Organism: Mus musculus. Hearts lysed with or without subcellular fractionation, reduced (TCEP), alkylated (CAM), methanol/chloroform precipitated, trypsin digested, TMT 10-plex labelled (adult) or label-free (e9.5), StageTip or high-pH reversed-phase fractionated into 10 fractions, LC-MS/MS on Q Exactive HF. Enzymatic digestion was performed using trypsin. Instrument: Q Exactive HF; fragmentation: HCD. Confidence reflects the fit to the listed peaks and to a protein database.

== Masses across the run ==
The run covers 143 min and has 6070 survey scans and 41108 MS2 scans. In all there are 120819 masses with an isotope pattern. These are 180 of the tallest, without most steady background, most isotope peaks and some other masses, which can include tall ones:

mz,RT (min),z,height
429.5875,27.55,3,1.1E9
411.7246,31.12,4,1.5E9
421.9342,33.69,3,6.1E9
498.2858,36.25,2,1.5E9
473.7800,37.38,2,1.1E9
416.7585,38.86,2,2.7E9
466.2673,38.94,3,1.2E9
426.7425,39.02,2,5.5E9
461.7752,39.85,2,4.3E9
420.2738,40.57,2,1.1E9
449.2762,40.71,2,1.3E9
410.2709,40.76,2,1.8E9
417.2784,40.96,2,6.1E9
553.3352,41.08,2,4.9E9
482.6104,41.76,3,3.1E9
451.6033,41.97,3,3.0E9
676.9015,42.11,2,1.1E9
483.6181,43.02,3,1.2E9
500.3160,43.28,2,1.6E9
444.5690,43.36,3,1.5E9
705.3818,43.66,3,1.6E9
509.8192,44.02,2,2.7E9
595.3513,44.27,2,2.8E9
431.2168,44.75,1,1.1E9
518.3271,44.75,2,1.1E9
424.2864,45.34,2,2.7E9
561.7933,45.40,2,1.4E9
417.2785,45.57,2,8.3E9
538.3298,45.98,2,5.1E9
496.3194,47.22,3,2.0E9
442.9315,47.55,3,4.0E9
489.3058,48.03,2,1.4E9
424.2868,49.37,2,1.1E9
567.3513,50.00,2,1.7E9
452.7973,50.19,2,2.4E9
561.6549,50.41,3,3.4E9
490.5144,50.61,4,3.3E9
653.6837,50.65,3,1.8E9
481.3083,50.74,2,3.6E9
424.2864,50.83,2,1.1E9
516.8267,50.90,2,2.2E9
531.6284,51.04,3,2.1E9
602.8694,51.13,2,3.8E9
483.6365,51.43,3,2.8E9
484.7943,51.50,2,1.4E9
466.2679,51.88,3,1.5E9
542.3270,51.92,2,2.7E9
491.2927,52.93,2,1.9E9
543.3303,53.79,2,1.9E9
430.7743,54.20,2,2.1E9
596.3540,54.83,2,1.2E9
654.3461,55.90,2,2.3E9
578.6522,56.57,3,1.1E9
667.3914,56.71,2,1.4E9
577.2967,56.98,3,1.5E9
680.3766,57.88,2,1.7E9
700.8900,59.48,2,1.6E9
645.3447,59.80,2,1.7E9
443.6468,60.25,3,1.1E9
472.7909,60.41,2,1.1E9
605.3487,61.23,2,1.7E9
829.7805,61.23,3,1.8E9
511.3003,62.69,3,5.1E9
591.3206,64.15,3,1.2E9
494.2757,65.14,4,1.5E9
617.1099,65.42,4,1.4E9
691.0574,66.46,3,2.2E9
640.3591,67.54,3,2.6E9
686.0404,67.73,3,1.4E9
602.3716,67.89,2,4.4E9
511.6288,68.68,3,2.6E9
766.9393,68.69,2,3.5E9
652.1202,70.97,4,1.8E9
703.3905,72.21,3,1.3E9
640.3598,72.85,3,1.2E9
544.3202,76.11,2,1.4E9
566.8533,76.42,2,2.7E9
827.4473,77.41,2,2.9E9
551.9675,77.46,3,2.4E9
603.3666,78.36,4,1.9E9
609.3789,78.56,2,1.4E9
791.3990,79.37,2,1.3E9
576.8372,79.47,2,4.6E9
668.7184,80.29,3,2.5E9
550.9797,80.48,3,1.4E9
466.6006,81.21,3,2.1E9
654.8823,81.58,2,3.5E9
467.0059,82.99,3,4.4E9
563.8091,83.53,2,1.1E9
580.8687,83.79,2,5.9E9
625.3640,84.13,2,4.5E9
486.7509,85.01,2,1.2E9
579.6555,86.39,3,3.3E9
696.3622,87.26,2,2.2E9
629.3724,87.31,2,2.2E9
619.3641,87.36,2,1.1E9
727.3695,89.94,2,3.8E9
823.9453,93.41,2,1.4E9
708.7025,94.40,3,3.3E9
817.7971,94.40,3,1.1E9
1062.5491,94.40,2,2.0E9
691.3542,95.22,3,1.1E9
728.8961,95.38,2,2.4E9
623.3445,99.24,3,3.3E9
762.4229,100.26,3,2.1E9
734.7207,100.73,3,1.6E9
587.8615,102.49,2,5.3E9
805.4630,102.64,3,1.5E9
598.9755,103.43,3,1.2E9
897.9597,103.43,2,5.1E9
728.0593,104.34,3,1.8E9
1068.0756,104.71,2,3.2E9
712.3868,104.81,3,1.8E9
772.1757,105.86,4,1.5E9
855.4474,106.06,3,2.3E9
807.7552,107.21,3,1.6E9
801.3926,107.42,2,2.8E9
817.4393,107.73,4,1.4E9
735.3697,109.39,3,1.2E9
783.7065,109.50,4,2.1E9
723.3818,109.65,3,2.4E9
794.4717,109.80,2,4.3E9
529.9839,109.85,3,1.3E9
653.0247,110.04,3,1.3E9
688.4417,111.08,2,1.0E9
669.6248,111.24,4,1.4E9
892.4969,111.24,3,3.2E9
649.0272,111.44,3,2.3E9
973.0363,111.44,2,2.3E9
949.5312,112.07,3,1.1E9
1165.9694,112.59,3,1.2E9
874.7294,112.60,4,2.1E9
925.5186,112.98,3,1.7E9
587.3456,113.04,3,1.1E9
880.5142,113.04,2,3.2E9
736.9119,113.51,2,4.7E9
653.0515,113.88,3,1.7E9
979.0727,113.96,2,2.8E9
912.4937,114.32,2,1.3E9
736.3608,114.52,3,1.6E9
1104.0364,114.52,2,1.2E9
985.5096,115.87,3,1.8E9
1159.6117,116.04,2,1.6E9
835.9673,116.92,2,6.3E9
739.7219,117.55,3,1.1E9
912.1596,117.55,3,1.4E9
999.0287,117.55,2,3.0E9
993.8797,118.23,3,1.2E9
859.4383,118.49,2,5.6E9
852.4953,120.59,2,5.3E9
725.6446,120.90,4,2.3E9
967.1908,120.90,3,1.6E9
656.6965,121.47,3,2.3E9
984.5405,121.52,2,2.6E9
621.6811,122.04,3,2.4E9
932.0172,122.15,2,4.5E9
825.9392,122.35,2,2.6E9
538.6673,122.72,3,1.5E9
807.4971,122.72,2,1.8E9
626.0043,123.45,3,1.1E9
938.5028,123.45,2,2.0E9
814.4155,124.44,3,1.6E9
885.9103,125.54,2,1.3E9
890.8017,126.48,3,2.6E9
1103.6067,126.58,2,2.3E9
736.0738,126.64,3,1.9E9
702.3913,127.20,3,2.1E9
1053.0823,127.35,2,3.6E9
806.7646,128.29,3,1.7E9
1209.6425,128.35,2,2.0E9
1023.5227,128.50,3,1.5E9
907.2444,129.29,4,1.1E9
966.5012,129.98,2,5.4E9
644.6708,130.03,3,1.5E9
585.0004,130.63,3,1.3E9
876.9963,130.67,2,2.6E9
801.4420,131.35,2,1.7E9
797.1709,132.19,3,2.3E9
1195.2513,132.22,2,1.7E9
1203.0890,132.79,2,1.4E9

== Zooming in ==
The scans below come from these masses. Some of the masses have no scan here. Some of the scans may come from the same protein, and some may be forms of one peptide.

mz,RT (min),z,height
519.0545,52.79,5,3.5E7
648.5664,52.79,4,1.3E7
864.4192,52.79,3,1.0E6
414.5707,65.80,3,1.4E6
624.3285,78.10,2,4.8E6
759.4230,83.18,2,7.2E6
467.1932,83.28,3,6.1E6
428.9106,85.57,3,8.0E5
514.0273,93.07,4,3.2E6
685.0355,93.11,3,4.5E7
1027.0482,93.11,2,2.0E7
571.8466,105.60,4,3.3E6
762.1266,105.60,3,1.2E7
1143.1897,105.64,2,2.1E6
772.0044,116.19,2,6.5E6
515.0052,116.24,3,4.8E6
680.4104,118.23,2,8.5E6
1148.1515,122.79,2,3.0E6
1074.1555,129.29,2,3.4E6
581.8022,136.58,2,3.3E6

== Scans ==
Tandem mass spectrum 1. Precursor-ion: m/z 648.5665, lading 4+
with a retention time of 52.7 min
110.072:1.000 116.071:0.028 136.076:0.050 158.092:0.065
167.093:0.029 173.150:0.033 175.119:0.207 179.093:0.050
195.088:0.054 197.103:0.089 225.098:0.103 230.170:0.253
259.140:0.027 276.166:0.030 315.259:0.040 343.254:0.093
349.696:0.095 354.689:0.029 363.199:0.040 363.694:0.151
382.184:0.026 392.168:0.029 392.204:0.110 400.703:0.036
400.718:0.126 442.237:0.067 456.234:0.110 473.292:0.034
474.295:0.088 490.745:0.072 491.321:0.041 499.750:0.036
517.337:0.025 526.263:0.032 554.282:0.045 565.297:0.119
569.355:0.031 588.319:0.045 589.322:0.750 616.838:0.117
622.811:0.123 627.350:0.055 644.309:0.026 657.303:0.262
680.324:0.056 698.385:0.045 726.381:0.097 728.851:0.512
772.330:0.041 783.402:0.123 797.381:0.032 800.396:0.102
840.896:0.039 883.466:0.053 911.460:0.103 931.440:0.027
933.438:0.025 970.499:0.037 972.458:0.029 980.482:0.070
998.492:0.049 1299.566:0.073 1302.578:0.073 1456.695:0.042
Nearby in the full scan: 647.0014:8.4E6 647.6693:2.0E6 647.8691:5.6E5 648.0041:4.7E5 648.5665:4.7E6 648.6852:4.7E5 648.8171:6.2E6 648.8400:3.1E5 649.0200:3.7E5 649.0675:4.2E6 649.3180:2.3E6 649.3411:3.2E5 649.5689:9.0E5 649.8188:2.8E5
Potential peptides:
1. [+229.1629]-LMDHGQSHPDDK[+229.1629]DMYSTR - secure
Labelled peaks: 110.07 [imm(H)], 589.32 [b3], 728.85 [y10++], 657.30 [y5], 230.17 [whole tag], 175.12 [y1], 363.69 [b4++], 783.40 [b5], 622.81 [y8++], 565.30 [y7++], 392.20 [b5++], 456.23 [b6++], 225.10 [internal SH], 911.46 [b6], 800.40 [internal PDDK[+229.1629]D], 726.38 [b4], 343.25 [b1], 197.10 [internal SH-CO], 474.30 [b2], 490.75 [b7-H2O++], 980.48 [b7-H2O], 158.09 [y1-NH3], 680.32 [y9++], 195.09 [internal HG], 883.47 [a6], 136.08 [imm(Y)], 998.49 [b7], 588.32 [internal DDK[+229.1629]], 698.39 [a4], 1456.70 [y10], 772.33 [y6], 315.26 [a1], 363.20 [y3], 840.90 [y12++], 970.50 [a7], 499.75 [b7++], 473.29 [internal DK[+229.1629]], 797.38 [y11++], 526.26 [y4], 276.17 [y2], 354.69 [b4-H2O++], 167.09 [internal HG-CO], 259.14 [y2-NH3], 931.44 [internal PDDK[+229.1629]DM], 644.31 [parent-NH3++++], 933.44 [y14++]

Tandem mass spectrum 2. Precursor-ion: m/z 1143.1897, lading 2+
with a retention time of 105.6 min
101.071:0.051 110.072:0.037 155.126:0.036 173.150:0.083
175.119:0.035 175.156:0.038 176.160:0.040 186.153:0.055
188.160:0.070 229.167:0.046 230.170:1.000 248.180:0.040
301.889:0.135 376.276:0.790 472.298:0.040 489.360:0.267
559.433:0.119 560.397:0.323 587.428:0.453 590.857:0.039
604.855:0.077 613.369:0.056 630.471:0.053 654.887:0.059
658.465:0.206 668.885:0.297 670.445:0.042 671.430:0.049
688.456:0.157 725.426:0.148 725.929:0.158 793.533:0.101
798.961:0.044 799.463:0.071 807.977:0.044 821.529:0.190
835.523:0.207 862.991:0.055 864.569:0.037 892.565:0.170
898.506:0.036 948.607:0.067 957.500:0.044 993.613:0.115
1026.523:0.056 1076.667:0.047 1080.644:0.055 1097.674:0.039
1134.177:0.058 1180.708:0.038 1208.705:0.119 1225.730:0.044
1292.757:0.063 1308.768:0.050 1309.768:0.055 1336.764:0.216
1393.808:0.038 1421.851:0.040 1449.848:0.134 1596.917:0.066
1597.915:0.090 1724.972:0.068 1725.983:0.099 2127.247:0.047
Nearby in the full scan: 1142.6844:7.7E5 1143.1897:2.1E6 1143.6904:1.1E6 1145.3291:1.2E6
Potential peptides:
1. [+229.1629]-K[+229.1629]AYATSQQIFQAIK[+229.1629] selected as M+1 - secure
Labelled peaks: 230.17 [whole tag], 376.28 [y1], 587.43 [b1], 560.40 [y3], 668.89 [b8++], 489.36 [y2], 1336.76 [b8], 835.52 [y5], 658.47 [b2], 821.53 [b3], 892.57 [b4], 725.93 [b9++ isotope], 688.46 [y4], 725.43 [b9++], 1449.85 [b9], 1208.71 [b7], 559.43 [a1], 993.61 [b5], 793.53 [a3], 1725.98 [b11 isotope], 1597.92 [b10 isotope], 604.86 [b7++], 799.46 [b10++ isotope], 1724.97 [b11], 948.61 [y6], 1596.92 [b10], 1134.18 [parent-NH3++], 862.99 [b11++], 1080.64 [b6], 1309.77 [a8 isotope], 630.47 [a2], 101.07 [imm(Q)], 1308.77 [a8], 671.43 [y4-NH3], 1076.67 [y7], 798.96 [b10++], 670.45 [y4-H2O], 1421.85 [a9], 1180.71 [a7], 864.57 [a4], 898.51 [b12++]

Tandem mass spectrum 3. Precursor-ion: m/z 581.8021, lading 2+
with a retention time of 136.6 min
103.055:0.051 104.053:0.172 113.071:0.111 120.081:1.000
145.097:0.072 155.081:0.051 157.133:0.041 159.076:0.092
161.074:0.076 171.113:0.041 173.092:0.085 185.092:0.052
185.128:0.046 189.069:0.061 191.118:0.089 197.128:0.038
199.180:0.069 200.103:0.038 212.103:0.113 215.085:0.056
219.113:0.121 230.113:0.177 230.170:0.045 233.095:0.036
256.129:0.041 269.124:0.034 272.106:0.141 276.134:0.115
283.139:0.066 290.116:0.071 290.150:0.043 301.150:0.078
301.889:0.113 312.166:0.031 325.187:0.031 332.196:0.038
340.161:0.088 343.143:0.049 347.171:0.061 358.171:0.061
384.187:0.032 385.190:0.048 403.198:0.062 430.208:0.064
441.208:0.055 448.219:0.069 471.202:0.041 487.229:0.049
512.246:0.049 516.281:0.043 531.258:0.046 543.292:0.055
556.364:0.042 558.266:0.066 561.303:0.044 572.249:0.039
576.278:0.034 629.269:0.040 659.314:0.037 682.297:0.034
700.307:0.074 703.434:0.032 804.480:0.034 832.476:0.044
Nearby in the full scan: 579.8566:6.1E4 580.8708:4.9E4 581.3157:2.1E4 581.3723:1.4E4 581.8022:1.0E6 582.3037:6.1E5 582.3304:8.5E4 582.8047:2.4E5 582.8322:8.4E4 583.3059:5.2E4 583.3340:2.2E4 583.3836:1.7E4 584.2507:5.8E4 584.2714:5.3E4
Potential peptides: no peptide assigned

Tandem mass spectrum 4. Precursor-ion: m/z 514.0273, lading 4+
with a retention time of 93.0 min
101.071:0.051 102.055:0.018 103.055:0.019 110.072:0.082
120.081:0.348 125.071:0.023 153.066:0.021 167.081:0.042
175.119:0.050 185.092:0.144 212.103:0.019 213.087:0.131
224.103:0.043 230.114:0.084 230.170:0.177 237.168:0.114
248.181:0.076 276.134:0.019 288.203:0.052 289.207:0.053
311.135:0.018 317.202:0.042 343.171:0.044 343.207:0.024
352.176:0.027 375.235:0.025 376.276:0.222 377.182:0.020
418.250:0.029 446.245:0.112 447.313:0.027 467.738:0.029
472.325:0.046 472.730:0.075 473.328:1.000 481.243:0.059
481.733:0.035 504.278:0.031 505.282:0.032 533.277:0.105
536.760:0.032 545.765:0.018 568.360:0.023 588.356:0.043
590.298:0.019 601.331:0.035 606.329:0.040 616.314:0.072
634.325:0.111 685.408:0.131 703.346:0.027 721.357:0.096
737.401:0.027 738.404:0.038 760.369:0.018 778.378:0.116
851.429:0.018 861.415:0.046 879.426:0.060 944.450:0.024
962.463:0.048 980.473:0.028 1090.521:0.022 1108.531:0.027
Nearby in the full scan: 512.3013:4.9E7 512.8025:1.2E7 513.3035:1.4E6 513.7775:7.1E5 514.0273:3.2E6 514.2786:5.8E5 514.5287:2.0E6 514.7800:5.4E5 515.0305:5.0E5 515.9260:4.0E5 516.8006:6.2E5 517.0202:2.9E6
Potential peptides:
1. [+229.1629]-SESTSGTTQFIPDPK[+229.1629] - secure
Labelled peaks: 473.33 [y2], 120.08 [imm(F)], 376.28 [y1], 230.17 [whole tag], 185.09 [internal PD-CO], 685.41 [y4], 213.09 [internal PD], 778.38 [b6], 237.17 [y2++], 446.25 [b2], 634.33 [b4], 533.28 [b3], 721.36 [b5], 230.11 [internal TQ], 616.31 [b4-H2O], 879.43 [b7], 289.21 [a1], 101.07 [imm(Q)], 962.46 [b8-H2O], 861.42 [b7-H2O], 588.36 [y3], 317.20 [b1], 606.33 [a4], 505.28 [a3], 418.25 [a2], 980.47 [b8], 703.35 [b5-H2O], 1108.53 [b9], 343.21 [y4++], 1090.52 [b9-H2O], 377.18 [internal TQF], 276.13 [internal QF], 212.10 [internal TQ-H2O], 102.06 [imm(E)], 760.37 [b6-H2O], 851.43 [a7]

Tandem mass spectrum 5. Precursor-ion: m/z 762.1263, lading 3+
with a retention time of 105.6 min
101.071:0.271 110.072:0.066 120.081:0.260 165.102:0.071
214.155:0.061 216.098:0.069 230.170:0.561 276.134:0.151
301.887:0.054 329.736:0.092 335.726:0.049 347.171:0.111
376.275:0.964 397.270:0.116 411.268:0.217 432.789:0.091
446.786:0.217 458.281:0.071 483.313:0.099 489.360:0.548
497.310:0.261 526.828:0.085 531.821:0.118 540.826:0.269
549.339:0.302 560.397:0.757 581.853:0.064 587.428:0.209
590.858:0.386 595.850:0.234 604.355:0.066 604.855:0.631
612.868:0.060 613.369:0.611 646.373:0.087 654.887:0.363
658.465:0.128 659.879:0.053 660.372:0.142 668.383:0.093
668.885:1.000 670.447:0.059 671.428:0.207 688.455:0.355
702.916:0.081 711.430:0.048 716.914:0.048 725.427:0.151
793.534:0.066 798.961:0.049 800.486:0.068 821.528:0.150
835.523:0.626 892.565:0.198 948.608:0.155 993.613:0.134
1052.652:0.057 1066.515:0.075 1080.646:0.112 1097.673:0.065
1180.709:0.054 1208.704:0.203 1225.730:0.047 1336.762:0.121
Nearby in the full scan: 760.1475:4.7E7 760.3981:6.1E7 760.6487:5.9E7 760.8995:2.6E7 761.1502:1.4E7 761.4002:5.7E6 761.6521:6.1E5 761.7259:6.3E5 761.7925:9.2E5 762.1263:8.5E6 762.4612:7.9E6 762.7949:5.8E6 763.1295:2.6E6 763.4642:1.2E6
Potential peptides:
1. [+229.1629]-K[+229.1629]AYATSQQIFQAIK[+229.1629] - secure
Labelled peaks: 668.89 [b8++], 376.28 [y1], 560.40 [y3], 604.86 [b7++], 835.52 [y5], 230.17 [whole tag], 489.36 [y2], 688.46 [y4], 101.07 [imm(Q)], 540.83 [b6++], 497.31 [b5++], 120.08 [imm(F)], 595.85 [b7-H2O++], 446.79 [b4++], 411.27 [b3++], 587.43 [b1], 671.43 [y4-NH3], 1208.70 [b7], 892.57 [b4], 948.61 [y6], 725.43 [b9++], 276.13 [internal FQ], 821.53 [b3], 660.37 [b8-NH3++], 993.61 [b5], 658.47 [b2], 1336.76 [b8], 531.82 [b6-H2O++], 1080.65 [b6], 347.17 [internal FQA], 329.74 [b2++], 216.10 [internal SQ], 793.53 [a3], 670.45 [y4-H2O], 1052.65 [a6], 1180.71 [a7], 659.88 [b8-H2O++], 798.96 [b10++], 716.91 [b9-NH3++]

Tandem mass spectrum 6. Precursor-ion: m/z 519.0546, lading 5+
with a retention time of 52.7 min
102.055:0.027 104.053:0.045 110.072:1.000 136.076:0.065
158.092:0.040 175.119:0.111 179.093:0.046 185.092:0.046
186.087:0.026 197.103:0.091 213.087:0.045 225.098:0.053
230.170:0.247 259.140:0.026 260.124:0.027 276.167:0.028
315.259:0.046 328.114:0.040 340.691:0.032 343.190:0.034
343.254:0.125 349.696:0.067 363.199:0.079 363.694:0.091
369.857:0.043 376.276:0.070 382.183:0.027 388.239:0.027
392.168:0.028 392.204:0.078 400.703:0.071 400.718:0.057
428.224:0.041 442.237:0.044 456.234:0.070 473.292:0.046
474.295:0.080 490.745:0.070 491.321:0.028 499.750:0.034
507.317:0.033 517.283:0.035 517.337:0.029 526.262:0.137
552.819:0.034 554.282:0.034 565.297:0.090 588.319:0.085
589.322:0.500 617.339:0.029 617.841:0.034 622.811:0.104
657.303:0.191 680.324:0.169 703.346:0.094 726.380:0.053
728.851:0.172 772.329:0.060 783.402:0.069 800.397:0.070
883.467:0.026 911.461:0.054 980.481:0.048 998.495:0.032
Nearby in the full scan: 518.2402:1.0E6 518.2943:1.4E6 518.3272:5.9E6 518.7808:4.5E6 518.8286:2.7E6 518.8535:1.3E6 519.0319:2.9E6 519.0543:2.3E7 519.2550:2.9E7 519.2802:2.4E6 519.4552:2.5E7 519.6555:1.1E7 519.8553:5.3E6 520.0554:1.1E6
Same neutral mass as scan 1, in a different charge state and at about the same time. Recurring here: scan 1's y3, y4, y5, y6, y7++, y8++, y9++ and y10++.
Potential peptides:
1. [+229.1629]-LMDHGQSHPDDK[+229.1629]DMYSTR - secure
Labelled peaks: 110.07 [imm(H)], 589.32 [b3], 230.17 [whole tag], 657.30 [y5], 728.85 [y10++], 680.32 [y9++], 526.26 [y4], 343.25 [b1], 175.12 [y1], 622.81 [y8++], 703.35 [internal DDK[+229.1629]D], 197.10 [internal SH-CO], 363.69 [b4++], 565.30 [y7++], 588.32 [internal DDK[+229.1629]], 474.30 [b2], 363.20 [y3], 392.20 [b5++], 490.75 [b7-H2O++], 456.23 [b6++], 800.40 [internal PDDK[+229.1629]D], 783.40 [b5], 136.08 [imm(Y)], 772.33 [y6], 911.46 [b6], 225.10 [internal SH], 726.38 [b4], 980.48 [b7-H2O], 315.26 [a1], 473.29 [internal DK[+229.1629]], 185.09 [internal PD-CO], 104.05 [imm(M)], 213.09 [internal PD], 158.09 [y1-NH3], 328.11 [internal PDD], 499.75 [b7++], 998.50 [b7], 276.17 [y2], 259.14 [y2-NH3], 883.47 [a6], 186.09 [internal GQ]

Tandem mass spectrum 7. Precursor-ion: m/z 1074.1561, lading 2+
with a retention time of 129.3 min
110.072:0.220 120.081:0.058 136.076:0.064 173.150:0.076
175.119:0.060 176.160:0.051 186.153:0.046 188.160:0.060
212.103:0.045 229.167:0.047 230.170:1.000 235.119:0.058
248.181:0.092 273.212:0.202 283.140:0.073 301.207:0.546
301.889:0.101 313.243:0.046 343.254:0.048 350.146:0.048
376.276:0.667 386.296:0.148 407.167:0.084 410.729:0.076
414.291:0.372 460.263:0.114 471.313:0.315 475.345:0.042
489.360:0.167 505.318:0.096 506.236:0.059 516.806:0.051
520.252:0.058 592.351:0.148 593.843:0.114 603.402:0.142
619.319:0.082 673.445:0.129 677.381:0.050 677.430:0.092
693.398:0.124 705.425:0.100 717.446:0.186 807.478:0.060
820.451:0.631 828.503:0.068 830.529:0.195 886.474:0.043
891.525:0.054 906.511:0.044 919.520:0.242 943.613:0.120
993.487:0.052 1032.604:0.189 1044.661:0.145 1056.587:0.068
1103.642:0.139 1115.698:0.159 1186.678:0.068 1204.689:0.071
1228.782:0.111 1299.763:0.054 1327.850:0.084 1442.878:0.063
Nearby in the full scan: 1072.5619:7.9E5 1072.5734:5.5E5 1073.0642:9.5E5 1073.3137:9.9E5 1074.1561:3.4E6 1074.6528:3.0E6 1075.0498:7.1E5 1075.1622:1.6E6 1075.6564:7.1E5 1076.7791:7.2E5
Potential peptides:
1. [+229.1629]-AIGPHDVLATLLNNLK[+229.1629] - secure
Labelled peaks: 230.17 [whole tag], 376.28 [y1], 820.45 [b6], 301.21 [b1], 414.29 [b2], 471.31 [b3], 919.52 [b7], 110.07 [imm(H)], 273.21 [a1], 830.53 [y5], 1032.60 [b8], 717.45 [y4], 489.36 [y2], 1115.70 [y8], 386.30 [a2], 1044.66 [y7], 603.40 [y3], 1103.64 [b9], 943.61 [y6], 593.84 [b10-H2O++], 1228.78 [y9], 705.43 [b5], 677.43 [a5], 1327.85 [y10], 407.17 [internal GPHD], 1204.69 [b10], 1186.68 [b10-H2O], 1442.88 [y11], 235.12 [internal PH], 891.53 [a7], 1299.76 [b11-H2O], 516.81 [b8++], 350.15 [internal PHD]

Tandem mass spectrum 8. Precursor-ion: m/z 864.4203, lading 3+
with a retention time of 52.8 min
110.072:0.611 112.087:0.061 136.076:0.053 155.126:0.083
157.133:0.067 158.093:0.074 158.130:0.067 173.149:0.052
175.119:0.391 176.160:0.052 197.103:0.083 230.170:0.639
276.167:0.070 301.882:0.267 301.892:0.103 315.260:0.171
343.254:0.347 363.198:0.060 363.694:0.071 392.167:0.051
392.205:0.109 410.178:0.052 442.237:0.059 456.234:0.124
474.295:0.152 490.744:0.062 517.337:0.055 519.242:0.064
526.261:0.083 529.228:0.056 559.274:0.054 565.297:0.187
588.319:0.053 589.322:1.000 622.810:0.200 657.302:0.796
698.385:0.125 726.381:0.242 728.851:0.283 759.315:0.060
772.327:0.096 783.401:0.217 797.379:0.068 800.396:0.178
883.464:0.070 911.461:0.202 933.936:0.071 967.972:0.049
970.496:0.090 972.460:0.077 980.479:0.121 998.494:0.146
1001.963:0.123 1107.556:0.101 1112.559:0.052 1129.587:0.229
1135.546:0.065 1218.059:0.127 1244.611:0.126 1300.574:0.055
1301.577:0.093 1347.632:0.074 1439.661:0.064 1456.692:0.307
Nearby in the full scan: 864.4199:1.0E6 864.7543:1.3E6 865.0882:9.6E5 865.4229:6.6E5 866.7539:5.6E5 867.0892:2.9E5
Same neutral mass as scan 1, at another charge and at about the same time. Shared peaks include scan 1's y4, y5, y6, y7++, y8++, y10, y10++ and y11++.
Potential peptides:
1. [+229.1629]-LMDHGQSHPDDK[+229.1629]DMYSTR - secure
Labelled peaks: 589.32 [b3], 657.30 [y5], 230.17 [whole tag], 110.07 [imm(H)], 175.12 [y1], 343.25 [b1], 1456.69 [y10], 728.85 [y10++], 726.38 [b4], 1129.59 [y7], 783.40 [b5], 911.46 [b6], 622.81 [y8++], 565.30 [y7++], 800.40 [internal PDDK[+229.1629]D], 315.26 [a1], 474.30 [b2], 998.49 [b7], 1244.61 [y8], 698.39 [a4], 456.23 [b6++], 1001.96 [y15++], 980.48 [b7-H2O], 392.21 [b5++], 1107.56 [a8], 772.33 [y6], 970.50 [a7], 526.26 [y4], 158.09 [y1-NH3], 1347.63 [b10], 363.69 [b4++], 883.46 [a6], 276.17 [y2], 797.38 [y11++], 1135.55 [b8], 1439.66 [y10-NH3], 490.74 [b7-H2O++], 112.09 [imm(R-NH3)], 363.20 [y3], 559.27 [b8-H2O++], 136.08 [imm(Y)], 588.32 [internal DDK[+229.1629]], 410.18 [internal HGQS], 1112.56 [y7-NH3], 967.97 [b13++]

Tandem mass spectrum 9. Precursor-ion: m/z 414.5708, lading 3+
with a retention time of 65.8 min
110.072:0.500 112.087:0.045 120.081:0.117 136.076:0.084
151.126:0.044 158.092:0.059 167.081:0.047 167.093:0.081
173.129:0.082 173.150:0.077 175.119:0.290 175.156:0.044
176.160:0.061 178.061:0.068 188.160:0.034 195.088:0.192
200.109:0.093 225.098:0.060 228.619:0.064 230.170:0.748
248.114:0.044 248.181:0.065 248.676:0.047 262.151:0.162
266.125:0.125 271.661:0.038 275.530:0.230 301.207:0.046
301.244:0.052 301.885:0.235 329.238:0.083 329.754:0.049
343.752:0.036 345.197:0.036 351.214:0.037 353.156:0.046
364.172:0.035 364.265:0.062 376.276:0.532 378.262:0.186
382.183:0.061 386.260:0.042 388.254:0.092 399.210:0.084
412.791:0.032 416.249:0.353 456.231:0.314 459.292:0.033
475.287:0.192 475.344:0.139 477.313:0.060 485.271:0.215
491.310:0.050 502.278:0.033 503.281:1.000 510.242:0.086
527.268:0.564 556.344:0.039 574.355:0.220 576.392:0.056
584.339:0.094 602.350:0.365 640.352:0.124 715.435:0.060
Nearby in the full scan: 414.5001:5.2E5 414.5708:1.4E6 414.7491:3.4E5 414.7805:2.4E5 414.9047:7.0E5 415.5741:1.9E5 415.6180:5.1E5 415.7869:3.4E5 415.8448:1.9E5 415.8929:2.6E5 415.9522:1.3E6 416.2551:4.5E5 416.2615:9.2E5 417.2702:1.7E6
Potential peptides:
1. [+229.1629]-WSVLAGHSR - secure
Labelled peaks: 503.28 [b2], 230.17 [whole tag], 527.27 [y5], 110.07 [imm(H)], 602.35 [b3], 416.25 [b1], 456.23 [y4], 175.12 [y1], 574.36 [a3], 485.27 [b2-H2O], 475.29 [a2], 195.09 [internal GH], 262.15 [y2], 266.13 [internal AGH], 640.35 [y6], 584.34 [b3-H2O], 200.11 [y3++], 388.25 [a1], 510.24 [y5-NH3], 399.21 [y3], 167.09 [internal GH-CO], 228.62 [y4++], 382.18 [y3-NH3], 225.10 [internal HS], 715.44 [b4], 158.09 [y1-NH3], 353.16 [internal AGHS], 112.09 [imm(R-NH3)]

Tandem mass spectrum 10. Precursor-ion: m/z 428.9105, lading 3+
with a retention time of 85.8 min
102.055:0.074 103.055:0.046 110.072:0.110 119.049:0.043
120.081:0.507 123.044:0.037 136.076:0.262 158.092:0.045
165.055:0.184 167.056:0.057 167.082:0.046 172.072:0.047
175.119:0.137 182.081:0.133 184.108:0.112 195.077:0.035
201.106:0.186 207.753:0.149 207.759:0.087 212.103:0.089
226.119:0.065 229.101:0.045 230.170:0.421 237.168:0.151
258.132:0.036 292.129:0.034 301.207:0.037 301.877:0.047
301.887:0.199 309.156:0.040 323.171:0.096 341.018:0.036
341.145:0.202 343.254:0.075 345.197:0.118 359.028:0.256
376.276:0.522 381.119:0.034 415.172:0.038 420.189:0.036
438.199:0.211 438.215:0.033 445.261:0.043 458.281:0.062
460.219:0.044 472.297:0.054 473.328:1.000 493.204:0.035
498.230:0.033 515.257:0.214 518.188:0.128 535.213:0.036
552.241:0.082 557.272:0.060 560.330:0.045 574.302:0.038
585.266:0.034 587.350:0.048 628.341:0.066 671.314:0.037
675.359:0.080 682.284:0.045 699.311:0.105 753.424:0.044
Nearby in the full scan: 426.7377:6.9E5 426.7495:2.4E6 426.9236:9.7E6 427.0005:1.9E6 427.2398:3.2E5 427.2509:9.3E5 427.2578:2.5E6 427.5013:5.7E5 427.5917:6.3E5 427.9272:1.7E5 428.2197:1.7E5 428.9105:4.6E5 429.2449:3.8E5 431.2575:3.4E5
Potential peptides:
1. NPPQDFLPK[+229.1629] - secure
Labelled peaks: 473.33 [y2], 376.28 [y1], 120.08 [imm(F)], 230.17 [whole tag], 438.20 [internal PPQD], 341.15 [internal PQD], 237.17 [y2++], 184.11 [a2], 699.31 [b6], 323.17 [internal PPQ], 212.10 [b2], 552.24 [b5], 682.28 [b6-NH3], 309.16 [b3], 671.31 [a6], 420.19 [b4-NH3], 535.21 [b5-NH3], 195.08 [b2-NH3], 292.13 [b3-NH3], 585.27 [internal PPQDF]

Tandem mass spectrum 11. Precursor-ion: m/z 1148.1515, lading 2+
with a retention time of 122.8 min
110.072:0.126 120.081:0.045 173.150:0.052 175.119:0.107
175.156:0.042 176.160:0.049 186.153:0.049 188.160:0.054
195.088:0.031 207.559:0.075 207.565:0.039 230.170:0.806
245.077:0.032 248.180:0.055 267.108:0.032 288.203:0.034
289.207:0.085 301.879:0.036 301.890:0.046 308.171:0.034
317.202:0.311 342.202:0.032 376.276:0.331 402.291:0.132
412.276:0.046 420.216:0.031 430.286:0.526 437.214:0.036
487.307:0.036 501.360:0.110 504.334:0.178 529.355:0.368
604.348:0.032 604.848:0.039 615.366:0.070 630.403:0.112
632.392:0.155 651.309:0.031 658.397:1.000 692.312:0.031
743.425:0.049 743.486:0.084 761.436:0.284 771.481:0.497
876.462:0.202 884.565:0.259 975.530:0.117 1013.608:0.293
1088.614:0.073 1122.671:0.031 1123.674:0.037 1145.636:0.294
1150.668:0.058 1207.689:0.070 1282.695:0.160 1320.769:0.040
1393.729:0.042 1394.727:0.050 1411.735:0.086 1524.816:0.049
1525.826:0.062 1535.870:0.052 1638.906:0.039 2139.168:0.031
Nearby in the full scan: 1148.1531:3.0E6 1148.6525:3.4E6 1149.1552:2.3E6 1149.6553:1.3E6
Potential peptides:
1. [+229.1629]-SLVEIIEHGLVDEQQK[+229.1629] - secure
Labelled peaks: 658.40 [b4], 230.17 [whole tag], 430.29 [b2], 771.48 [b5], 529.36 [b3], 376.28 [y1], 317.20 [b1], 1145.64 [y8], 1013.61 [b7], 761.44 [y4], 884.57 [b6], 876.46 [y5], 504.33 [y2], 1282.70 [y9], 632.39 [y3], 402.29 [a2], 110.07 [imm(H)], 975.53 [y6], 630.40 [a4], 501.36 [a3], 1411.74 [y10], 289.21 [a1], 743.49 [a5], 1088.61 [y7], 615.37 [y3-NH3], 1207.69 [b9], 1525.83 [y11 isotope], 1150.67 [b8], 1394.73 [y10-H2O isotope], 1524.82 [y11], 743.43 [y4-H2O], 412.28 [b2-H2O], 1393.73 [y10-H2O], 1320.77 [b10], 604.85 [b9++ isotope], 1123.67 [a8 isotope], 437.21 [internal IEHG], 487.31 [y2-NH3], 308.17 [internal HGL], 245.08 [internal DE], 267.11 [internal EH], 342.20 [internal LVE], 604.35 [b9++], 195.09 [internal HG], 1122.67 [a8]

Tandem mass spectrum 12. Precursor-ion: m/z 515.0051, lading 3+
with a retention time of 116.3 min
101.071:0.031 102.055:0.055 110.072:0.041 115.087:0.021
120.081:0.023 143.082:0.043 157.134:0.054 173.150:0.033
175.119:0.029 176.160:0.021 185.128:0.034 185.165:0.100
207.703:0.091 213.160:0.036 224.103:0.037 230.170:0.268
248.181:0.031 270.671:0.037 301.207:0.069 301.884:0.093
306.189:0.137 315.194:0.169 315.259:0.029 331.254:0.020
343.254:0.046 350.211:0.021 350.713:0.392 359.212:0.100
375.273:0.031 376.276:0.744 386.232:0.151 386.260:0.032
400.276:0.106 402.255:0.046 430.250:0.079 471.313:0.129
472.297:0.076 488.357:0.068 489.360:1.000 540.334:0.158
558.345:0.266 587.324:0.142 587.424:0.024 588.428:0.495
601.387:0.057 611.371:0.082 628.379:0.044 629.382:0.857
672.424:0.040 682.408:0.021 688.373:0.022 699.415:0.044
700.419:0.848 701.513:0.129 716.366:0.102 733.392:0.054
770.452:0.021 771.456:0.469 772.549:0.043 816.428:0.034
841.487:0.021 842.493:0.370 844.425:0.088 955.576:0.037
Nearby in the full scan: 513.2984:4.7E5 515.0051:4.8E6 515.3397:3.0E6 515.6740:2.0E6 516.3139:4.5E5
Potential peptides:
1. [+229.1629]-AVASAAAALVLK[+229.1629] - secure
Labelled peaks: 489.36 [y2], 629.38 [b5], 700.42 [b6], 376.28 [y1], 588.43 [y3], 771.46 [b7], 842.49 [b8], 230.17 [whole tag], 558.35 [b4], 540.33 [b4-H2O], 471.31 [b3], 701.51 [y4], 400.28 [b2], 185.17 [internal LV-CO], 611.37 [b5-H2O], 301.21 [b1], 601.39 [a5], 157.13 [internal AL-CO], 772.55 [y5], 143.08 [internal AA], 672.42 [a6], 955.58 [b9], 213.16 [internal LV], 185.13 [internal AL], 682.41 [b6-H2O], 115.09 [internal AA-CO]

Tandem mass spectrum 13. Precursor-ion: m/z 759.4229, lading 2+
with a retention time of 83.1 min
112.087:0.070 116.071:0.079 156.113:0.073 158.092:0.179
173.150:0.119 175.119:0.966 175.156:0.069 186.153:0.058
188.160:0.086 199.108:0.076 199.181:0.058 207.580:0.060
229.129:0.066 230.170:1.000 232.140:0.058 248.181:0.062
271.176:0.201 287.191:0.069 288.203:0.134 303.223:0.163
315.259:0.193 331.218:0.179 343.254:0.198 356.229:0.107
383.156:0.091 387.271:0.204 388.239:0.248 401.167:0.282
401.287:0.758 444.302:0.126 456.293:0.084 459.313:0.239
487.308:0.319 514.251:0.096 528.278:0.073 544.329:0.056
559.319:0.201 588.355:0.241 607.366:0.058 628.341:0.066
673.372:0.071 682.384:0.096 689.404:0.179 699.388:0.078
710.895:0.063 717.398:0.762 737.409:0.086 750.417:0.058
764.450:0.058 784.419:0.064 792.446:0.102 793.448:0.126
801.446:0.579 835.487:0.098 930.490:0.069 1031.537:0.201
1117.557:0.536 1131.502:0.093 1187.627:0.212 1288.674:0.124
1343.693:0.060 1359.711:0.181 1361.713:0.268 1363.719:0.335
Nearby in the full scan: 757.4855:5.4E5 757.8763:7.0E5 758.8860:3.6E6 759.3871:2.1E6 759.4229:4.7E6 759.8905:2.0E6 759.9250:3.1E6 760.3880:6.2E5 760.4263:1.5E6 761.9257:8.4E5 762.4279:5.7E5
Potential peptides:
1. [+229.1629]-TGVTEPTSDILR - secure
Labelled peaks: 230.17 [whole tag], 175.12 [y1], 717.40 [b5], 401.29 [y3], 801.45 [y7], 1117.56 [b9], 487.31 [b3], 401.17 [internal PTSD], 388.24 [b2], 588.36 [b4], 459.31 [a3], 1187.63 [y11], 271.18 [y2-NH3], 1031.54 [y9], 331.22 [b1], 158.09 [y1-NH3], 689.40 [a5], 303.22 [a1], 288.20 [y2], 514.25 [internal PTSDI], 699.39 [b5-H2O], 199.11 [internal PT], 112.09 [imm(R-NH3)], 930.49 [y8], 784.42 [y7-NH3], 750.42 [parent-H2O++]

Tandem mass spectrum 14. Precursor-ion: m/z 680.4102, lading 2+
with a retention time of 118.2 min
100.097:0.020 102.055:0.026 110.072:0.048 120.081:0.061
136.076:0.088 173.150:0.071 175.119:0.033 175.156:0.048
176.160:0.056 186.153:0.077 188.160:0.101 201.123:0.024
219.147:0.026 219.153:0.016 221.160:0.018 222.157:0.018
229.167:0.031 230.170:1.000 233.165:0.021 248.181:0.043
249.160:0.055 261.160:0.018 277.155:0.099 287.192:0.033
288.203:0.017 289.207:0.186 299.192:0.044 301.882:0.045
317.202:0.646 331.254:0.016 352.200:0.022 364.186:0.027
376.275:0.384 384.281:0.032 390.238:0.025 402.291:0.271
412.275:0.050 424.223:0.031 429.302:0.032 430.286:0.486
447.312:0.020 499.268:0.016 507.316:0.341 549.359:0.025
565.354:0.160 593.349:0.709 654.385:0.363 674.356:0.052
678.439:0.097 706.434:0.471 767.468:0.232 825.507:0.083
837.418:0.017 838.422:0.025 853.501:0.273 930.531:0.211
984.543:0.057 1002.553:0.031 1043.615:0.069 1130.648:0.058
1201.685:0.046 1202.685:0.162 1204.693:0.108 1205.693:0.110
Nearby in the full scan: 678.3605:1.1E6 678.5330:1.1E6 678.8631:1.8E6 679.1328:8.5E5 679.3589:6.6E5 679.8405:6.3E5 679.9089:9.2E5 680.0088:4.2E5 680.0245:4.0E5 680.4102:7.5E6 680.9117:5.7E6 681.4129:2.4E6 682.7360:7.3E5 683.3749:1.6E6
Potential peptides:
1. [+229.1629]-SIYLFMK[+229.1629] - secure
Labelled peaks: 230.17 [whole tag], 593.35 [b3], 317.20 [b1], 430.29 [b2], 706.43 [b4], 376.28 [y1], 654.39 [y3], 507.32 [y2], 853.50 [b5], 402.29 [a2], 767.47 [y4], 930.53 [y5], 289.21 [a1], 565.35 [a3], 277.16 [internal IY], 678.44 [a4], 136.08 [imm(Y)], 825.51 [a5], 1043.62 [y6], 120.08 [imm(F)], 984.54 [b6], 249.16 [internal IY-CO], 412.28 [b2-H2O], 424.22 [internal YLF], 390.24 [internal IYL], 233.17 [internal LF-CO], 261.16 [internal LF]

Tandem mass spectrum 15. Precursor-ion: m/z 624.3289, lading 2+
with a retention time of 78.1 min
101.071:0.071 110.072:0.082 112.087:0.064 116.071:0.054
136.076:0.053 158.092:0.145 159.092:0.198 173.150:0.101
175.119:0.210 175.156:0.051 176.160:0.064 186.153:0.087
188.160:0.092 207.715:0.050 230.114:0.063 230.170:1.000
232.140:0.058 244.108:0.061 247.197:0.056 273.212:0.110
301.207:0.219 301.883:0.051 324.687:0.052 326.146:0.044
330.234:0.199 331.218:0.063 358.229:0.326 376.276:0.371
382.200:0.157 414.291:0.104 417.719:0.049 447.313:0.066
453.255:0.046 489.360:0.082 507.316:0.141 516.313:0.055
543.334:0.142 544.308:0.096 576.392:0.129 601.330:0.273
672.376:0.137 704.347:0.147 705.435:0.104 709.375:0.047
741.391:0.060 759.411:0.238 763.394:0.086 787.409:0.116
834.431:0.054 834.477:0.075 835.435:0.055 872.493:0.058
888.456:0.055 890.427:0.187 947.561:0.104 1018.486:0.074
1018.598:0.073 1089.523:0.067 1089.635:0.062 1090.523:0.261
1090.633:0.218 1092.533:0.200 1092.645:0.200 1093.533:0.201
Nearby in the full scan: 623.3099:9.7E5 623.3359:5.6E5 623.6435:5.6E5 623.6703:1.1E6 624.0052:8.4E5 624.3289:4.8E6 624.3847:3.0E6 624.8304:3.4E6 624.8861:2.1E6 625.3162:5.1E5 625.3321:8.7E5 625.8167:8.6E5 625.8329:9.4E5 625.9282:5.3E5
Potential peptides:
1. [+229.1629]-QWGWTQGR - secure
Labelled peaks: 230.17 [whole tag], 358.23 [b1], 601.33 [b3], 759.41 [a4], 175.12 [y1], 330.23 [a1], 159.09 [imm(W)], 890.43 [y7], 704.35 [y6], 158.09 [y1-NH3], 787.41 [b4], 544.31 [b2], 101.07 [imm(Q)], 112.09 [imm(R-NH3)], 232.14 [y2], 516.31 [a2], 888.46 [b5]

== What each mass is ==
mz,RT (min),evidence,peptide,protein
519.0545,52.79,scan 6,[+229.1629]-LMDHGQSHPDDK[+229.1629]DMYSTR,Apool
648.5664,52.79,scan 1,[+229.1629]-LMDHGQSHPDDK[+229.1629]DMYSTR,Apool
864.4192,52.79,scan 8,[+229.1629]-LMDHGQSHPDDK[+229.1629]DMYSTR,Apool
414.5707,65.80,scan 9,[+229.1629]-WSVLAGHSR,Tln1
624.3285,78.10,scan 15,[+229.1629]-QWGWTQGR,Rpl17
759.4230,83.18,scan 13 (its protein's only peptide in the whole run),[+229.1629]-TGVTEPTSDILR,Mcpt4 (rests on one peptide)
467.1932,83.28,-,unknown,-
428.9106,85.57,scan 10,NPPQDFLPK[+229.1629],Apool
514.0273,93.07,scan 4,[+229.1629]-SESTSGTTQFIPDPK[+229.1629],Apool
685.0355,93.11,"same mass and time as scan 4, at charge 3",[+229.1629]-SESTSGTTQFIPDPK[+229.1629],Apool
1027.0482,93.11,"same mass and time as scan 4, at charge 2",[+229.1629]-SESTSGTTQFIPDPK[+229.1629],Apool
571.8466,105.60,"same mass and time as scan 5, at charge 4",[+229.1629]-K[+229.1629]AYATSQQIFQAIK[+229.1629],Apool
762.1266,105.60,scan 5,[+229.1629]-K[+229.1629]AYATSQQIFQAIK[+229.1629],Apool
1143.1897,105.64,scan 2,[+229.1629]-K[+229.1629]AYATSQQIFQAIK[+229.1629] selected as M+1,Apool
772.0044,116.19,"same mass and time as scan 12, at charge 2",[+229.1629]-AVASAAAALVLK[+229.1629],Tln1
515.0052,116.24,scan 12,[+229.1629]-AVASAAAALVLK[+229.1629],Tln1
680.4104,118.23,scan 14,[+229.1629]-SIYLFMK[+229.1629],Apool
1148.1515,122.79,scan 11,[+229.1629]-SLVEIIEHGLVDEQQK[+229.1629],Sf3b1
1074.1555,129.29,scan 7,[+229.1629]-AIGPHDVLATLLNNLK[+229.1629],Sf3b1
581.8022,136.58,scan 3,unknown,-

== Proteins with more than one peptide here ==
- Scans 1, 2, 4, 5, 6, 8, 10 and 14: 5 peptides of MICOS complex subunit Mic27 (Apool, Q78IK4). These scans cover residues 81-87, 106-114, 167-180 and 232-264 of its 265 residues.
- Scans 7 and 11: 2 peptides of Splicing factor 3B subunit 1 (Sf3b1, Q99NB9). These scans cover residues 685-700 and 1087-1102 of its 1304 residues.
- Scans 9 and 12: 2 peptides of Talin-1 (Tln1, P26039). These scans cover residues 674-685 and 1630-1638 of its 2541 residues.